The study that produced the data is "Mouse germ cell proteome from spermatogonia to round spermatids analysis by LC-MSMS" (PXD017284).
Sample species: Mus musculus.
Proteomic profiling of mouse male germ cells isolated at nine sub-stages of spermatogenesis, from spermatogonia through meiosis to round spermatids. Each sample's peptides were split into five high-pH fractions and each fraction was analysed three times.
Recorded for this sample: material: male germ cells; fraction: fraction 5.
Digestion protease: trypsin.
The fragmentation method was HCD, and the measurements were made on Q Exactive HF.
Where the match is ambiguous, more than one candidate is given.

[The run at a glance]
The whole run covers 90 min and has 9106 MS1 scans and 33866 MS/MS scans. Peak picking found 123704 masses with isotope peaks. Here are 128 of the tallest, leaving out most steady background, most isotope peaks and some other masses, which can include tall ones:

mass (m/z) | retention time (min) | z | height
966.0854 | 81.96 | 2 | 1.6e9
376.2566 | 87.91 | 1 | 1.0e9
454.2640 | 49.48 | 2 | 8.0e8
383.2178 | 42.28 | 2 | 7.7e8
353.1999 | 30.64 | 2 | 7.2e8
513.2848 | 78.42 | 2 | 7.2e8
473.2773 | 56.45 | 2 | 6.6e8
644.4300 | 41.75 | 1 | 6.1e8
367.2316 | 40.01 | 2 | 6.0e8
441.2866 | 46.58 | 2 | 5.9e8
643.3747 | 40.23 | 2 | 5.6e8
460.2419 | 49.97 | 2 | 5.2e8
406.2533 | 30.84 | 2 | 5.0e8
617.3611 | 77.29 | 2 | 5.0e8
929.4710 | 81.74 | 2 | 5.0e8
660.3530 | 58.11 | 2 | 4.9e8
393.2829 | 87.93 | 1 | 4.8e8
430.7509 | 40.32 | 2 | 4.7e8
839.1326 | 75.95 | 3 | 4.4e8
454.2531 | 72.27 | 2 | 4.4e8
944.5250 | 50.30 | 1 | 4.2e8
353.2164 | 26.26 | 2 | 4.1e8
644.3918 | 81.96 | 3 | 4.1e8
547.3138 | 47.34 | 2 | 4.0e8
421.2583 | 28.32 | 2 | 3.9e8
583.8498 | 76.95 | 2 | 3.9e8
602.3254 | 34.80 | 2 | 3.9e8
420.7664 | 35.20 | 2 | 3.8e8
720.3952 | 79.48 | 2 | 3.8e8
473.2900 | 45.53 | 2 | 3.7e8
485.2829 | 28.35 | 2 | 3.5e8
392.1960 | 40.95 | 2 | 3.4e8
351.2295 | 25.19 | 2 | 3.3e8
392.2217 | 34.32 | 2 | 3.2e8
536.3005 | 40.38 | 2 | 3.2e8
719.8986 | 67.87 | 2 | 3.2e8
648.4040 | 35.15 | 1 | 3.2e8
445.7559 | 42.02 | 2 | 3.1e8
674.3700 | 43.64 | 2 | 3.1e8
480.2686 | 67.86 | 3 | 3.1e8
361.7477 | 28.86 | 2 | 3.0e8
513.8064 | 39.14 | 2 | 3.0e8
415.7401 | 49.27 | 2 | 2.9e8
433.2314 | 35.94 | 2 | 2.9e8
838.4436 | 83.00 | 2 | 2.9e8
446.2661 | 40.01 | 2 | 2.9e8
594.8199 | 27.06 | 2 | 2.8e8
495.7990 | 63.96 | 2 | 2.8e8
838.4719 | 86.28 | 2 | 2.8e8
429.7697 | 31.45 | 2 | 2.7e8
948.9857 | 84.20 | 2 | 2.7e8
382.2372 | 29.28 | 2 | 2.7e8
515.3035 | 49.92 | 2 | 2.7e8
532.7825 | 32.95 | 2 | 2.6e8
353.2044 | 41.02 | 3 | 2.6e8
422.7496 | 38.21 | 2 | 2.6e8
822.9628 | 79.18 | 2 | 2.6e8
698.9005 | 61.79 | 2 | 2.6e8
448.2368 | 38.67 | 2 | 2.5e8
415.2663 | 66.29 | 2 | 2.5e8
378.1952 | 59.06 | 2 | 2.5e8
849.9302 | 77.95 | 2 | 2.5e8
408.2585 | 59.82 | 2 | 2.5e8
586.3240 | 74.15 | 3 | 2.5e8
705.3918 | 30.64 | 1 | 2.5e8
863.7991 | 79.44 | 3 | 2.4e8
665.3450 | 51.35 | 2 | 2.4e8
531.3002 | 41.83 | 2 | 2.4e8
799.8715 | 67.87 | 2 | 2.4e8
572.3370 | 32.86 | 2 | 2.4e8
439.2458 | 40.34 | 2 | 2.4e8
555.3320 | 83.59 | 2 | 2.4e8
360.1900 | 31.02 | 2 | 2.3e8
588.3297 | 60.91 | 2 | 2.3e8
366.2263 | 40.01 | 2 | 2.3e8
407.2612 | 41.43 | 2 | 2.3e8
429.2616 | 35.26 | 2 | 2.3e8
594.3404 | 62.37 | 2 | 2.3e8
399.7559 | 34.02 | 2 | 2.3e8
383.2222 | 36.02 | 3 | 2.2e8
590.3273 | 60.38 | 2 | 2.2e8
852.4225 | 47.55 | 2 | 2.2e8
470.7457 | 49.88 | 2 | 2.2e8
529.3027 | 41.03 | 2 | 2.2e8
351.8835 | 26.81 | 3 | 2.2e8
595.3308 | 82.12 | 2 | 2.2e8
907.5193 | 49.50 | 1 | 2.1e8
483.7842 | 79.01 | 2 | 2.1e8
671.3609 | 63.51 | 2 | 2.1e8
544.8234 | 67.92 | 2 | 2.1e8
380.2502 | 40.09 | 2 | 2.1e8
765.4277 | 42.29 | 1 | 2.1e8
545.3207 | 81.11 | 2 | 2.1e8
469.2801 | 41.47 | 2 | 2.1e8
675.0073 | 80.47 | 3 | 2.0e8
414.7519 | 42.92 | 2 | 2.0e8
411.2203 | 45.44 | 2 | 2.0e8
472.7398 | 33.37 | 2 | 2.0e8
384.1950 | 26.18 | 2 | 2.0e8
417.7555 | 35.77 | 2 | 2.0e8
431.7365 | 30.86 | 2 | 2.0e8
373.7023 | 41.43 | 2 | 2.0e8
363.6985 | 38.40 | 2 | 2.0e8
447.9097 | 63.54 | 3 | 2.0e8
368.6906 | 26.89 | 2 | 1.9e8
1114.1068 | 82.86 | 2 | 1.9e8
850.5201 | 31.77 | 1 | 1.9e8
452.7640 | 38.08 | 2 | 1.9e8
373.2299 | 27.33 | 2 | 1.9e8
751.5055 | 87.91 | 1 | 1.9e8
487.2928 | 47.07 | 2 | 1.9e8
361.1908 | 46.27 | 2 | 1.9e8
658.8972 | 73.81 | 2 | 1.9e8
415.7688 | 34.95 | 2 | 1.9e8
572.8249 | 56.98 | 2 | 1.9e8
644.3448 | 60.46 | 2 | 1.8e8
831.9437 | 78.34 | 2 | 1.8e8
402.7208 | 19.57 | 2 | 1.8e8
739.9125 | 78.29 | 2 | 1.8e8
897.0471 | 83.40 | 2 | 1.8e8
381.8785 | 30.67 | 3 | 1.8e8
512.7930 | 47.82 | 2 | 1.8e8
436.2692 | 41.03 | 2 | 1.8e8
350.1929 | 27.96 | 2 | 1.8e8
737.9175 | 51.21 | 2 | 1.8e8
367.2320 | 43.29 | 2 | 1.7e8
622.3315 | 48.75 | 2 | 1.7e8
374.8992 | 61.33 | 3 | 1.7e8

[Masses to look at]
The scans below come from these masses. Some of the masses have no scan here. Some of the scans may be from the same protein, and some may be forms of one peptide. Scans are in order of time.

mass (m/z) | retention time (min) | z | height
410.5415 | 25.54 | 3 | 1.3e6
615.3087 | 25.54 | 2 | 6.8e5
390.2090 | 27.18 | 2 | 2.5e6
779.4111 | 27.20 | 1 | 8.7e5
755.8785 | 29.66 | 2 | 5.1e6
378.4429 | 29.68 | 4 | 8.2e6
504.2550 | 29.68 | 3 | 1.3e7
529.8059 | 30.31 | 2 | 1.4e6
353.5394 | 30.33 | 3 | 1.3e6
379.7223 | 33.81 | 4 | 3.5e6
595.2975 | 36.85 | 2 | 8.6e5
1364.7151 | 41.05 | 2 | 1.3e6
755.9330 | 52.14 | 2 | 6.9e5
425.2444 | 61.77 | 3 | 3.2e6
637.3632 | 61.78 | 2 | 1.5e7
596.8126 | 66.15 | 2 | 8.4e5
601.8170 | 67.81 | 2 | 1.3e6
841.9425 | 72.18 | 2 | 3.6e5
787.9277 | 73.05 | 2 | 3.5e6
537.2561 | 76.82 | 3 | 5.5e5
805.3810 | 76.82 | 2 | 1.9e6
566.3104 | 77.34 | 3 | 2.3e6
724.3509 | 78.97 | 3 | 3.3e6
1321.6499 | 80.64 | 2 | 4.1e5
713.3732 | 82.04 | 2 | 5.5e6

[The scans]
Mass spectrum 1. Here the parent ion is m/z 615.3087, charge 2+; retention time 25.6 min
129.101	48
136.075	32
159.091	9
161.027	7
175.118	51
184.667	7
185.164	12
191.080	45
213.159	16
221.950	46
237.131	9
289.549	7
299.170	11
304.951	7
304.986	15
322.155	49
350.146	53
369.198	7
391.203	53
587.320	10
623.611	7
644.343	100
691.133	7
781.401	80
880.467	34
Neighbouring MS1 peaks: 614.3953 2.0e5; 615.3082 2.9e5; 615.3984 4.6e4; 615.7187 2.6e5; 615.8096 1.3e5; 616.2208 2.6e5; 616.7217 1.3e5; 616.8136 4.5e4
Labelled peaks: y1 +R at 175.118; y5 at 587.320; y6 +G at 644.343; y7 +H at 781.401; y7^2 at 391.203; y8 +V at 880.467; b2 +YW at 350.146; b5^2 +VHG at 322.155; int. VH at 237.131; imm Y at 136.075; imm W at 159.091
Likeliest peptide: YWVHGGQQVR
Match probability: 99%
Lower-ranked matches: none in contention
From: Biotin--protein ligase (Hlcs, Q920N2)

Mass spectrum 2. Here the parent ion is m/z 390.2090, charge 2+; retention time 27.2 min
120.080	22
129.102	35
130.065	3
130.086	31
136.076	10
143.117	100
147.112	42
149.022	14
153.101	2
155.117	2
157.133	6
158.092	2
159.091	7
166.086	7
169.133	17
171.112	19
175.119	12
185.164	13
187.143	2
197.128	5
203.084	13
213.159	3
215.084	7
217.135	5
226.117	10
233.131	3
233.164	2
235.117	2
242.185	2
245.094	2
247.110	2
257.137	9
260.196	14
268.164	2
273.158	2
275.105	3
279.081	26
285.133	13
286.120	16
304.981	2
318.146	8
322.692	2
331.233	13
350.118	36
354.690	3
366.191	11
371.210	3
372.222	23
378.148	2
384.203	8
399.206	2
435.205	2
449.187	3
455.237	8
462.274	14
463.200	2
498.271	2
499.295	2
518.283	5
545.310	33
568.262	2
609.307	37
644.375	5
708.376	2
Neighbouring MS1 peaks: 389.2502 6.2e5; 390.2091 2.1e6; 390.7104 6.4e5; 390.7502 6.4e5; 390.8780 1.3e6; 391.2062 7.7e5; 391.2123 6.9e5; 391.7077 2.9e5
Labelled peaks: y1 +K at 147.112; y2 +I at 260.196; y3 +A at 331.233; y4 +M at 462.274; y5 +M(+15.99) at 609.307; y6 +V at 708.376; y6^2 at 354.690; b2 +AV at 171.112; b3 +M(+15.99) at 318.146; b4 +M at 449.187; y1-H2O at 129.102; y1-NH3 at 130.086; y2-H2O at 242.185; y5-CH4SO at 545.310; y6-CH4SO at 644.375; y6-CH4SO^2 at 322.692; b2-H2O at 153.101; a2 at 143.117; int. M(+15.99)MA at 350.118; int. VM(+15.99)M at 378.148; int. M(+15.99)MAI at 463.200
Likeliest peptide: AVM(+15.99)MAIK
Match probability: 99%
Lower-ranked matches: none in contention
From: Isoleucine--tRNA ligase, cytoplasmic (Iars1, Q8BU30)

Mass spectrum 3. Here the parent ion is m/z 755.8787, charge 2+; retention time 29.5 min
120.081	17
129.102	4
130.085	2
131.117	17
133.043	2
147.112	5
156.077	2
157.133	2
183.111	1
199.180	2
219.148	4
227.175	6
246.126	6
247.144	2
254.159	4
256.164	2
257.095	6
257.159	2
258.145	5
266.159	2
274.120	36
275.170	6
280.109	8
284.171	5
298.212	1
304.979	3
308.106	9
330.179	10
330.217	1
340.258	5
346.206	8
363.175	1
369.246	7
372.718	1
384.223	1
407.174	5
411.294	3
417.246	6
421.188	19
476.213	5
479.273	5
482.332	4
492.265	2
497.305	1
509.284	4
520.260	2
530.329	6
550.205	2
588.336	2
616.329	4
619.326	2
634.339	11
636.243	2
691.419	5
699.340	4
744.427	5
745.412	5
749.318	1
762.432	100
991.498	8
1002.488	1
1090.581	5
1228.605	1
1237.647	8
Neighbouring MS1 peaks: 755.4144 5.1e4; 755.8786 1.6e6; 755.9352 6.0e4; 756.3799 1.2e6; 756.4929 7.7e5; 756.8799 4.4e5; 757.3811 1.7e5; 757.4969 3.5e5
Labelled peaks: y1 +K at 147.112; y2 +H at 284.171; y4 +PQ at 509.284; y6 +PR at 762.432; y8 +ND at 991.498; y9 +V at 1090.581; y10 +F at 1237.647; y10^2 at 619.326; y11^2 +C(+57.02) at 699.340; b2 +IC(+57.02) at 274.120; b3 +F at 421.188; b4 +V at 520.260; b6 +ND at 749.318; b8 +PR at 1002.488; y1-H2O at 129.102; y1-NH3 at 130.085; y2-H2O at 266.159; y4-NH3 at 492.265; y6-NH3 at 745.412; a2 at 246.126; int. FV-CO at 219.148; int. FV at 247.144; int. PR at 254.159; int. C(+57.02)F-CO at 280.109; int. C(+57.02)F at 308.106; int. PQH at 363.175; int. C(+57.02)FV at 407.174; int. FVND at 476.213; int. PRPQ at 479.273; int. PRPQH at 616.329; imm F at 120.081; imm C(cam) at 133.043
Likeliest peptide: IC(+57.02)FVNDPRPQHK
Match probability: 99%
Lower-ranked matches: none in contention
From: Bleomycin hydrolase (Blmh, Q8R016)

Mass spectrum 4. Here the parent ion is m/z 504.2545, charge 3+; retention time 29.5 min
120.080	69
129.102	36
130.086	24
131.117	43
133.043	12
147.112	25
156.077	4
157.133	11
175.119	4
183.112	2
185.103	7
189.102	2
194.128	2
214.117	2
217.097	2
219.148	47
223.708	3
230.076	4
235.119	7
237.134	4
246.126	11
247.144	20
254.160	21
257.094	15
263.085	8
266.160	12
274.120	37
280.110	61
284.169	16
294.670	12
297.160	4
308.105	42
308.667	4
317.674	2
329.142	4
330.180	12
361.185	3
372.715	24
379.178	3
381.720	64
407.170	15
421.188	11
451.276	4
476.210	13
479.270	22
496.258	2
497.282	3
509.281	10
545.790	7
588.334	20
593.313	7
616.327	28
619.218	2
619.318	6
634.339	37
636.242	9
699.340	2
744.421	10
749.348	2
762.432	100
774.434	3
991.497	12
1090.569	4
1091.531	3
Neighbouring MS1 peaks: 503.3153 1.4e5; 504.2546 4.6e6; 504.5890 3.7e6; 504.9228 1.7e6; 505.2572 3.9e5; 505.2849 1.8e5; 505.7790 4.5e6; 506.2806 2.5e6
The same neutral mass as scan 3, at another charge and at about the same time. Shared peaks include scan 3's y1, y2, y4, y6, y8, y9, y10^2 and y11^2.
Labelled peaks: y1 +K at 147.112; y2 +H at 284.169; y4 +PQ at 509.281; y6 +PR at 762.432; y6^2 at 381.720; y8 +ND at 991.497; y8^2 at 496.258; y9 +V at 1090.569; y9^2 at 545.790; y10^2 +F at 619.318; y11^2 +C(+57.02) at 699.340; b2 +IC(+57.02) at 274.120; b3 +F at 421.188; y1-H2O at 129.102; y1-NH3 at 130.086; y2-H2O at 266.160; a2 at 246.126; int. VND at 329.142; int. FVN at 361.185; int. C(+57.02)FV at 407.170; int. FVND at 476.210; int. PRPQ at 479.270; int. PRPQH at 616.327; imm F at 120.080; imm C(cam) at 133.043
Likeliest peptide: IC(+57.02)FVNDPRPQHK
Match probability: 99%
Lower-ranked matches: none in contention
From: Bleomycin hydrolase (Blmh, Q8R016)

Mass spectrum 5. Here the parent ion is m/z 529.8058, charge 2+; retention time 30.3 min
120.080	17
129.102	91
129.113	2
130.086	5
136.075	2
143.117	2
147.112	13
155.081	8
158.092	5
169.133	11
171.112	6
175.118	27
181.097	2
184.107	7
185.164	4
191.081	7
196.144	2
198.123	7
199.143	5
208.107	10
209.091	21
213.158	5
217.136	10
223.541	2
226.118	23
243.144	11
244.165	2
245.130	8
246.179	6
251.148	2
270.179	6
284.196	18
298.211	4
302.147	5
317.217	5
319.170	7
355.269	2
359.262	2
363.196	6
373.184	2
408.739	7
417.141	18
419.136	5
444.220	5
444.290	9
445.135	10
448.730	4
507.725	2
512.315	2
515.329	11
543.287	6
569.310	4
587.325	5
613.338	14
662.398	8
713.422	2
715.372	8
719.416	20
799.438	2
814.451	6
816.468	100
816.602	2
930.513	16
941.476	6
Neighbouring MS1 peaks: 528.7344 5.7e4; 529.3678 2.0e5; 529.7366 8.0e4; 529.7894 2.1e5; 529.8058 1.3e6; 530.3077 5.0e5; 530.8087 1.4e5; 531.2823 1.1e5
Labelled peaks: y1 +R at 175.118; y4 +AVV at 444.290; y5 +A at 515.329; y6 +F at 662.398; y7 +G at 719.416; y8 +P at 816.468; y8^2 at 408.739; y9 +N at 930.513; b2 +KN at 243.144; y1-NH3 at 158.092; y8-NH3 at 799.438; b2-NH3 at 226.118; int. AVV at 270.179; int. PGF at 302.147; int. PGFA at 373.184; int. PGFAA at 444.220; int. PGFAAV at 543.287; imm F at 120.080; imm R at 129.113
Likeliest peptide: KNPGFAAVVR
Match probability: 99%
Lower-ranked matches: none in contention
From: FYVE, RhoGEF and PH domain-containing protein 6 (Fgd6, Q69ZL1)

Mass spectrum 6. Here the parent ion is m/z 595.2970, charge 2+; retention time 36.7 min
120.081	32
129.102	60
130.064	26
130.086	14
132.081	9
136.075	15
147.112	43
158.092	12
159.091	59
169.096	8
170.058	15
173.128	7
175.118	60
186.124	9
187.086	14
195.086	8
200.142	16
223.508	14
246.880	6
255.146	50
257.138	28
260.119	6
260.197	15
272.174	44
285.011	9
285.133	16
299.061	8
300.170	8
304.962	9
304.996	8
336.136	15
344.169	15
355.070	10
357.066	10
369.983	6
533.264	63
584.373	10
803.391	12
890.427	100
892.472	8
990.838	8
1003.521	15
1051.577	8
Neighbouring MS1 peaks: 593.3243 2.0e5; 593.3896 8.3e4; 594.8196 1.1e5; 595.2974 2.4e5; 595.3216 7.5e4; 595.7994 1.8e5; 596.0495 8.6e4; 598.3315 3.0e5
Labelled peaks: y1 +R at 175.118; y5 at 533.264; y8 +GNV at 803.391; y9 +S at 890.427; y10 +L at 1003.521; b2 +WL at 300.170; y1-NH3 at 158.092; a2 at 272.174; imm W at 159.091
Likeliest peptide: WLSGNVPSSSR
Match probability: 99%
Lower-ranked matches: none in contention
From: Protein-associating with the carboxyl-terminal domain of ezrin (Scyl3, Q9DBQ7)

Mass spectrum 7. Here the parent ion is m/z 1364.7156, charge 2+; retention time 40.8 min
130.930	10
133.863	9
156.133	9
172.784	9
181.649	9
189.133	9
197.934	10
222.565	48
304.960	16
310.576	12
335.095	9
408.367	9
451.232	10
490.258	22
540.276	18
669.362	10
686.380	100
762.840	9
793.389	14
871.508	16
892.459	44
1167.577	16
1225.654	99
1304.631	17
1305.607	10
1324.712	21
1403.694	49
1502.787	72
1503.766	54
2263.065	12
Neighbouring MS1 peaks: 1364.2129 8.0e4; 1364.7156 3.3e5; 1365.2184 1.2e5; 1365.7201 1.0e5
Labelled peaks: y4 at 490.258; y6 +PV at 686.380; y8 +GK at 871.508; y11 +PQE at 1225.654; y12 +V at 1324.712; b8 at 793.389; b9 +V at 892.459; b11 +FQ at 1167.577; b12 +H at 1304.631; b13 +V at 1403.694; b14 +V at 1502.787; y6-NH3 at 669.362; int. PQEGK at 540.276
Likeliest peptide: ATVQGAQHVFQHVVPQEGKPVTNQK at M+1
Match probability: 90%
Lower-ranked matches: none in contention
From: Bleomycin hydrolase (Blmh, Q8R016)

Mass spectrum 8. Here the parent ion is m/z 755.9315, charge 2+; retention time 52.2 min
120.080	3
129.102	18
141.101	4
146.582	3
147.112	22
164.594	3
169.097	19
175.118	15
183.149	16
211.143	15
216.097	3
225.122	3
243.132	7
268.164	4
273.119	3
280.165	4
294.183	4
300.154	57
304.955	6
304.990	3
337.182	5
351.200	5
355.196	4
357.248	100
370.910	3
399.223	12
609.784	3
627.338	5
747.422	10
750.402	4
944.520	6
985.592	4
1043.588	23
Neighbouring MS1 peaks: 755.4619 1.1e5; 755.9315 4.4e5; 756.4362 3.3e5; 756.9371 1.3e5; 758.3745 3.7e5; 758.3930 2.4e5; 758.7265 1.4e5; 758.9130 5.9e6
Labelled peaks: y1 +K at 147.112; y2 +F at 294.183; y9 at 1043.588; b2 +PA at 169.097; b3 +V at 268.164; b4 +S at 355.196; y1-H2O at 129.102; b4-H2O at 337.182; a2 at 141.101; precursor-NH3^2 at 747.422; imm F at 120.080
Likeliest peptide: PAVSLPPKENALFK
Match probability: 90%
Lower-ranked matches: none in contention
From: N-alpha-acetyltransferase 15, NatA auxiliary subunit (Naa15, Q80UM3)

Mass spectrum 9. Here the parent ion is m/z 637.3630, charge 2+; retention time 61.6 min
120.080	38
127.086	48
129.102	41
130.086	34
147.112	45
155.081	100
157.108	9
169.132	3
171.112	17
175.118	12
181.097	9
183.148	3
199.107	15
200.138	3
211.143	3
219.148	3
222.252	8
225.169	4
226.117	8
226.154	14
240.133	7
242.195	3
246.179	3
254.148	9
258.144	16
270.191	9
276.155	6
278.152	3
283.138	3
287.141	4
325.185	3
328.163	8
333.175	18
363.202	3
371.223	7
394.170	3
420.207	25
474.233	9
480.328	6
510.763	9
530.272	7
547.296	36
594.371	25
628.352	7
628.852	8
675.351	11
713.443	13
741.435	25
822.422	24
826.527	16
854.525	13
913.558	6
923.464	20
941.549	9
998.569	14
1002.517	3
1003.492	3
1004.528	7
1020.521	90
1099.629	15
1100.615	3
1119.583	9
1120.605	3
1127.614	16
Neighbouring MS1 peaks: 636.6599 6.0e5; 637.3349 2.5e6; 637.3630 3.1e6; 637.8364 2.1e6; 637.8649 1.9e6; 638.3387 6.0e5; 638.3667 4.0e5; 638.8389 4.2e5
Labelled peaks: y1 +K at 147.112; y2 +E at 276.155; y3 +G at 333.175; y4 +S at 420.207; y9 at 1004.528; b2 +RL at 270.191; b4 +PL at 480.328; b5 +N at 594.371; b6 +F at 741.435; b6^2 at 371.223; b7 +L at 854.525; b8 +S at 941.549; b9 +G at 998.569; b10 +E at 1127.614; y1-H2O at 129.102; y1-NH3 at 130.086; y2-H2O at 258.144; a2 at 242.195; a6 at 713.443; a7 at 826.527; a8 at 913.558; precursor-H2O^2 at 628.352; precursor-NH3^2 at 628.852; int. PLN at 325.185; imm F at 120.080
Likeliest peptide: RLPLNFLSGEK
Match probability: 99%
Lower-ranked matches: none in contention
From: N-alpha-acetyltransferase 15, NatA auxiliary subunit (Naa15, Q80UM3)
Probably co-isolated: GPVPTFQPFQR/2 at m/z 637.34, with b2 at 155.081; y1 at 175.118; b3 at 254.148; y4 at 547.296; y5 at 675.351; y6 at 822.422; y7 at 923.464; y8 at 1020.521; y9 at 1119.583

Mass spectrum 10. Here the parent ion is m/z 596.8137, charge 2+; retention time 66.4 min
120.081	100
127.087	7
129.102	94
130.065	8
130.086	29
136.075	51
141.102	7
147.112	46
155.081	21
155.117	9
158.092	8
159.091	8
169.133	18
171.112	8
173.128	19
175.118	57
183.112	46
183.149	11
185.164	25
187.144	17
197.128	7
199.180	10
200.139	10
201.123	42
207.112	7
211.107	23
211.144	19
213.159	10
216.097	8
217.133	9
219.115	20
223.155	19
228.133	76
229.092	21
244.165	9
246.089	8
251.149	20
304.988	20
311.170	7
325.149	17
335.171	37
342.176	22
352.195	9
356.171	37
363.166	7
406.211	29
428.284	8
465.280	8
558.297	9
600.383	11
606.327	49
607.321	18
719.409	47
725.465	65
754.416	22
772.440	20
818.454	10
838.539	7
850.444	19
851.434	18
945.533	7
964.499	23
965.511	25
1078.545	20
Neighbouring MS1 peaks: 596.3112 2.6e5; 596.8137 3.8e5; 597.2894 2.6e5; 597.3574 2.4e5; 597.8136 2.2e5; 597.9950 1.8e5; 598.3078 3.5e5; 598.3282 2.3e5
Labelled peaks: y1 +K at 147.112; y3 +GM at 335.171; y4 +A at 406.211; y6 +SL at 606.327; y7 +L at 719.409; y8 +M at 850.444; y9 +N at 964.499; y10 +N at 1078.545; b2 +LN at 228.133; b3 +N at 342.176; y1-H2O at 129.102; y1-NH3 at 130.086; b2-NH3 at 211.107; b3-NH3 at 325.149; a2 at 200.139; y9 isotope at 965.511
Likeliest peptide: LNNMLSLAGMK at M+1
Match probability: 99%
Lower-ranked matches: none in contention
From: FYVE, RhoGEF and PH domain-containing protein 6 (Fgd6, Q69ZL1)

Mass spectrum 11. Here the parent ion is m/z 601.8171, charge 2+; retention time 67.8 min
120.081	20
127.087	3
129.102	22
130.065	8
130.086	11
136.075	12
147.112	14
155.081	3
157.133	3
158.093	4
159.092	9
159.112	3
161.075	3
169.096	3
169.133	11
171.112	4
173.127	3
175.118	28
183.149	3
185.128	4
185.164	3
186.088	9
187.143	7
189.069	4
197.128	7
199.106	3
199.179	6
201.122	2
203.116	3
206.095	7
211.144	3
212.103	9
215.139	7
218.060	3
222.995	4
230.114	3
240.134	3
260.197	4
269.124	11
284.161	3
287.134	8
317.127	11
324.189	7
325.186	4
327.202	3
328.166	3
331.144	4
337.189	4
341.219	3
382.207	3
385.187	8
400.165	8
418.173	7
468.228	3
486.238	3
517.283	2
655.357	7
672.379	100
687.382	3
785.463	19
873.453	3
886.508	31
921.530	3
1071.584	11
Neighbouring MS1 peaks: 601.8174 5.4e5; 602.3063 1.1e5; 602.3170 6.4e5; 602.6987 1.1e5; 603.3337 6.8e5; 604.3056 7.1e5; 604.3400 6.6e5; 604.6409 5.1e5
Labelled peaks: y1 +R at 175.118; y5 at 672.379; y6 +L at 785.463; y7 +T at 886.508; y9 +GQ at 1071.584; b2 +MG at 189.069; b3 +Q at 317.127; b4 +T at 418.173; y1-NH3 at 158.093; y5-NH3 at 655.357; b4-H2O at 400.165; a2 at 161.075; int. PT-CO at 171.112; int. LP-CO at 183.149; int. GQ at 186.088; int. TL-CO at 187.143; int. TL-H2O at 197.128; int. PT at 199.106; int. LP at 211.144; int. QT-H2O at 212.103; int. TL at 215.139; int. QT at 230.114; int. GQT-H2O at 269.124; int. GQT at 287.134; int. PTW at 385.187; imm W at 159.092
Likeliest peptide: MGQTLPTWLR
Match probability: 99%
Lower-ranked matches: none in contention
From: Bifunctional heparan sulfate N-deacetylase/N-sulfotransferase 1 (Ndst1, Q3UHN9)

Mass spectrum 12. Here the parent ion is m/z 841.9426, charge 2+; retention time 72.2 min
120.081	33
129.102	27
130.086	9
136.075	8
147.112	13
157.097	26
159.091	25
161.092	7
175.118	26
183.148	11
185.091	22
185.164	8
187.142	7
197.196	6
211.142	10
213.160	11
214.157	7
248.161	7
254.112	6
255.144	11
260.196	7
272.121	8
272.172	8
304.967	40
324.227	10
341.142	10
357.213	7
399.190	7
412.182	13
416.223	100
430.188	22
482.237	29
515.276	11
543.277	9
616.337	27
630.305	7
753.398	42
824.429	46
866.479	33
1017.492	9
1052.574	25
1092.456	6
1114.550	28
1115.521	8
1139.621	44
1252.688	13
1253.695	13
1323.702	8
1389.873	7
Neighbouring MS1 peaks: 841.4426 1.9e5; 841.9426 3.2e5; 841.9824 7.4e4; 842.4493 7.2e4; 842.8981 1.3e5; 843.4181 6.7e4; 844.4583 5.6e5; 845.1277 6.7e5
Labelled peaks: y1 +R at 175.118; y4 +PSG at 416.223; y6 +SI at 616.337; y7 +H at 753.398; y8 +L at 866.479; y10 +SV at 1052.574; y11 +S at 1139.621; y12 +L at 1252.688; b2 +SP at 185.091; b3 +S at 272.121; b5 +SA at 430.188; b6 +L at 543.277; b7 +S at 630.305; y4-NH3 at 399.190; b3-H2O at 254.112; b4-H2O at 341.142; b5-H2O at 412.182; a2 at 157.097; a6 at 515.276; int. IP-CO at 183.148; int. VL-CO at 185.164; int. IP at 211.142; int. VL at 213.160; y12 isotope at 1253.695
Likeliest peptide: SPSSALSSVLHSIPSGR at M+1
Match probability: 99%
Lower-ranked matches: none in contention
From: FYVE, RhoGEF and PH domain-containing protein 6 (Fgd6, Q69ZL1)

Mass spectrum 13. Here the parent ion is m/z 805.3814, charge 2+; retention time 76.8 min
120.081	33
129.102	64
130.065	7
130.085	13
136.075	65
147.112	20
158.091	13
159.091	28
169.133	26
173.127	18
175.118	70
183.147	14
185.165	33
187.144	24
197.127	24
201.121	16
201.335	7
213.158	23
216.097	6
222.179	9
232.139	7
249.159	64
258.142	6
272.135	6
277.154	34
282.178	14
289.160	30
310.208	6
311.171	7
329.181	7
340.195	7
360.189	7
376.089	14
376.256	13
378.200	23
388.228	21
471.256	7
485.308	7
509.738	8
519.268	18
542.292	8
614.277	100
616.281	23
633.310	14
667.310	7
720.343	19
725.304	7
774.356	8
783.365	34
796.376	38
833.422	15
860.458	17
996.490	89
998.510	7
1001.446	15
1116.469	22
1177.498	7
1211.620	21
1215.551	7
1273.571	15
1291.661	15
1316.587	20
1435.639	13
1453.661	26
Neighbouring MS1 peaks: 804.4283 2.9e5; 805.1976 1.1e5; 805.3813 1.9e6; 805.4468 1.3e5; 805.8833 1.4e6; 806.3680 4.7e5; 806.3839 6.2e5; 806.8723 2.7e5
Labelled peaks: y1 +R at 175.118; y2 +G at 232.139; y3 +G at 289.160; y4 +V at 388.228; y5 +M at 519.268; y6 +N at 633.310; y7 +S at 720.343; y8 +L at 833.422; y9 +Y at 996.490; y12^2 +TVD(+21.98) at 667.310; b2 +LY at 277.154; b3 +T at 378.200; b5 +VD(+21.98) at 614.277; b13 at 1435.639; y1-NH3 at 158.091; y3-NH3 at 272.135; y6-NH3 at 616.281; y10-NH3 at 1116.469; y12-NH3 at 1316.587; b3-H2O at 360.189; a2 at 249.159; precursor-H2O^2 at 796.376; int. TV-CO at 173.127; int. TV at 201.121; imm Y at 136.075
Likeliest peptide: LYTVDYLSNMVGGR + a sodium ion in place of a proton (+21.982 Da) (site open)
Match probability: 90%
Lower-ranked matches: none in contention
From: Bleomycin hydrolase (Blmh, Q8R016)

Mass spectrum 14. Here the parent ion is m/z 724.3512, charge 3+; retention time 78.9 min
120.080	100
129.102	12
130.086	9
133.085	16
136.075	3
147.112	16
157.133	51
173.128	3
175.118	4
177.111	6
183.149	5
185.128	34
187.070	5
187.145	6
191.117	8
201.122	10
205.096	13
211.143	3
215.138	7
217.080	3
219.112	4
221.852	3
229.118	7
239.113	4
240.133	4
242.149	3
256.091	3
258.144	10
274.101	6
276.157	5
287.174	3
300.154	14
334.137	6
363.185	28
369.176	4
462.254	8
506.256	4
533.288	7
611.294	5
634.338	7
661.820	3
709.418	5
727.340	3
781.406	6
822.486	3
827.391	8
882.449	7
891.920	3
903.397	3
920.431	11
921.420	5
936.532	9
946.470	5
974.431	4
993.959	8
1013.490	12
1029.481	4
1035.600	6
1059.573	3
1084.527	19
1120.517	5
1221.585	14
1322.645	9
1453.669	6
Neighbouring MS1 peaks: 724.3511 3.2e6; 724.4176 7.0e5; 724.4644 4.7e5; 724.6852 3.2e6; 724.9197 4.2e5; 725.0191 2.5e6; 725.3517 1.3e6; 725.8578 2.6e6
Labelled peaks: y1 +K at 147.112; y2 +E at 276.157; y3 +S at 363.185; y4 +V at 462.254; y5 +A at 533.288; y6 +T at 634.338; y7 +F at 781.406; y8 +T at 882.449; y9 +M at 1013.490; y10 +A at 1084.527; y11 +H at 1221.585; y11^2 at 611.294; y12 +T at 1322.645; y12^2 at 661.820; y13 +M at 1453.669; y13^2 at 727.340; y15^2 +SL at 827.391; y16^2 +E at 891.920; y17^2 +G at 920.431; y18^2 +F at 993.959; y19^2 +A at 1029.481; b2 +LA at 185.128; y1-H2O at 129.102; y1-NH3 at 130.086; y2-H2O at 258.144; a2 at 157.133; int. SL-CO at 173.128; int. GE at 187.070; int. AF-CO at 191.117; int. SL at 201.122; int. FG at 205.096; int. ES at 217.080; int. AF at 219.112; int. TH at 239.113; int. GES-H2O at 256.091; int. GES at 274.101; int. FGE at 334.137; imm F at 120.080
Likeliest peptide: LAFGESLMTHAMTFTAVSEK
Match probability: 99%
Lower-ranked matches: none in contention
From: Bleomycin hydrolase (Blmh, Q8R016)

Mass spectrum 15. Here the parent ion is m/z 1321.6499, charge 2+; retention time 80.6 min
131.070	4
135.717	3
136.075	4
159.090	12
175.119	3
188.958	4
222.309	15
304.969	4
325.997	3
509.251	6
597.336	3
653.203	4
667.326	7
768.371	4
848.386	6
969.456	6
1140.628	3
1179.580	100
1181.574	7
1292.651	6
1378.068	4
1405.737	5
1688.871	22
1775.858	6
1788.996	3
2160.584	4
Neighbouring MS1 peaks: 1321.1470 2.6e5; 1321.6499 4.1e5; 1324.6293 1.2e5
Labelled peaks: y5 at 509.251; y7 +SA at 667.326; y8 +T at 768.371; y11 +GGS at 969.456; y13 +PL at 1179.580; y14 +I at 1292.651; y15 +L at 1405.737; y18 +PAD at 1688.871; b7-H2O at 848.386; imm Y at 136.075; imm W at 159.090
Likeliest peptide: YSWTSQLSPADLIPLGGSTSASSSTK at M+1
Match probability: 90%
Lower-ranked matches: none in contention
From: DNA polymerase subunit gamma-1 (Polg, P54099)

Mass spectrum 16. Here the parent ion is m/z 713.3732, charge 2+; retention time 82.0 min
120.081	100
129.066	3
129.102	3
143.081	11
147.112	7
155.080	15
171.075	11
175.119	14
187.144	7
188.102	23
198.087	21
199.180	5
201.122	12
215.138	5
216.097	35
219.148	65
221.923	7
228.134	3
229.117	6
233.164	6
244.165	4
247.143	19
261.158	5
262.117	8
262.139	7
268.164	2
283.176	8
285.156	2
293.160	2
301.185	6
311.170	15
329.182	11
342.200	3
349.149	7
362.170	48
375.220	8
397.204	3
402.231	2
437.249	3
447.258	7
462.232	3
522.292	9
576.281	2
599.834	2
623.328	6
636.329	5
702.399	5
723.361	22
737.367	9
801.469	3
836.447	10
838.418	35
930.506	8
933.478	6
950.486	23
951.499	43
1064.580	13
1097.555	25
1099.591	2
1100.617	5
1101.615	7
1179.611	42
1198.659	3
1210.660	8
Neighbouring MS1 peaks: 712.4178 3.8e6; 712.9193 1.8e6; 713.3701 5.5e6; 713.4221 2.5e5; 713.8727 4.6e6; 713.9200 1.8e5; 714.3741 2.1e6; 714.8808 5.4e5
Labelled peaks: y1 +R at 175.119; y3 +YV at 437.249; y4 +W at 623.328; y5 +N at 737.367; y6 +T at 838.418; y7 +L at 951.499; y8 +I at 1064.580; y9 +D at 1179.611; b2 +FV at 247.143; b3 +D at 362.170; a2 at 219.148; int. LT-CO at 187.144; int. TN-CO at 188.102; int. TN-H2O at 198.087; int. DI-CO at 201.122; int. LT at 215.138; int. TN at 216.097; int. DI at 229.117; int. LTN-H2O at 311.170; int. LTN at 329.182; int. DIL at 342.200; imm F at 120.081
Likeliest peptide: FVDILTNWYVR
Match probability: 95%
Lower-ranked matches: none in contention
From: Isoleucine--tRNA ligase, cytoplasmic (Iars1, Q8BU30)

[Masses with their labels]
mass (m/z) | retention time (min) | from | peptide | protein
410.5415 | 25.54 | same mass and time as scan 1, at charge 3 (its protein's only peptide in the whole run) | YWVHGGQQVR | Hlcs (rests on one peptide)
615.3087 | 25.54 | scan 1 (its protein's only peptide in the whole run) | YWVHGGQQVR | Hlcs (rests on one peptide)
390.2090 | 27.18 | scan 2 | AVM(+15.99)MAIK | Iars1
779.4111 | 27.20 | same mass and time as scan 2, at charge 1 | AVM(+15.99)MAIK | Iars1
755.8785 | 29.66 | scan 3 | IC(+57.02)FVNDPRPQHK | Blmh
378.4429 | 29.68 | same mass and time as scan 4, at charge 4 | IC(+57.02)FVNDPRPQHK | Blmh
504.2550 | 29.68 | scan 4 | IC(+57.02)FVNDPRPQHK | Blmh
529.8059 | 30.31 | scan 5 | KNPGFAAVVR | Fgd6
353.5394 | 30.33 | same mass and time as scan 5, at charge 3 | KNPGFAAVVR | Fgd6
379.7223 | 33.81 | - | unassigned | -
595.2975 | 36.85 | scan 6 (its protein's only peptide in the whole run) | WLSGNVPSSSR | Scyl3 (rests on one peptide)
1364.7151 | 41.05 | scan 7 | ATVQGAQHVFQHVVPQEGKPVTNQK at M+1 | Blmh
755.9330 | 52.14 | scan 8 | PAVSLPPKENALFK | Naa15
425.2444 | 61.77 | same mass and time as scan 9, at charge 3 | RLPLNFLSGEK | Naa15
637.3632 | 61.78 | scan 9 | RLPLNFLSGEK | Naa15
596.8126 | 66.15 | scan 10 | LNNMLSLAGMK at M+1 | Fgd6
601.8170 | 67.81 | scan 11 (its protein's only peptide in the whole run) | MGQTLPTWLR | Ndst1 (rests on one peptide)
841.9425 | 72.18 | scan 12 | SPSSALSSVLHSIPSGR at M+1 | Fgd6
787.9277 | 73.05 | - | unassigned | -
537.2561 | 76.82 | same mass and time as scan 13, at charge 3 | LYTVDYLSNMVGGR + a sodium ion in place of a proton (+21.982 Da) (site open) | Blmh
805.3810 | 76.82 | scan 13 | LYTVDYLSNMVGGR with a sodium ion in place of a proton (+21.982 Da); the site is not settled | Blmh
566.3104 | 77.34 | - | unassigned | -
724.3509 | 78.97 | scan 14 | LAFGESLMTHAMTFTAVSEK | Blmh
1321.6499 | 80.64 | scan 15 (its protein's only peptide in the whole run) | YSWTSQLSPADLIPLGGSTSASSSTK at M+1 | Polg (rests on one peptide)
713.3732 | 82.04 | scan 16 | FVDILTNWYVR | Iars1

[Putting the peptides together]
- Scans 2 and 16: 2 peptides of Isoleucine--tRNA ligase, cytoplasmic (Iars1, Q8BU30). These scans cover residues 726-736 and 911-917 of its 1262 residues.
- Scans 3, 4, 7, 13 and 14: 4 peptides of Bleomycin hydrolase (Blmh, Q8R016). These scans cover residues 44-68, 268-279, 283-296 and 363-382 of its 455 residues.
- Scans 5, 10 and 12: 3 peptides of FYVE, RhoGEF and PH domain-containing protein 6 (Fgd6, Q69ZL1). These scans cover residues 956-965, 1099-1109 and 1268-1284 of its 1399 residues.
- Scans 8 and 9: 2 peptides of N-alpha-acetyltransferase 15, NatA auxiliary subunit (Naa15, Q80UM3). These scans cover residues 2-15 and 295-305 of its 865 residues.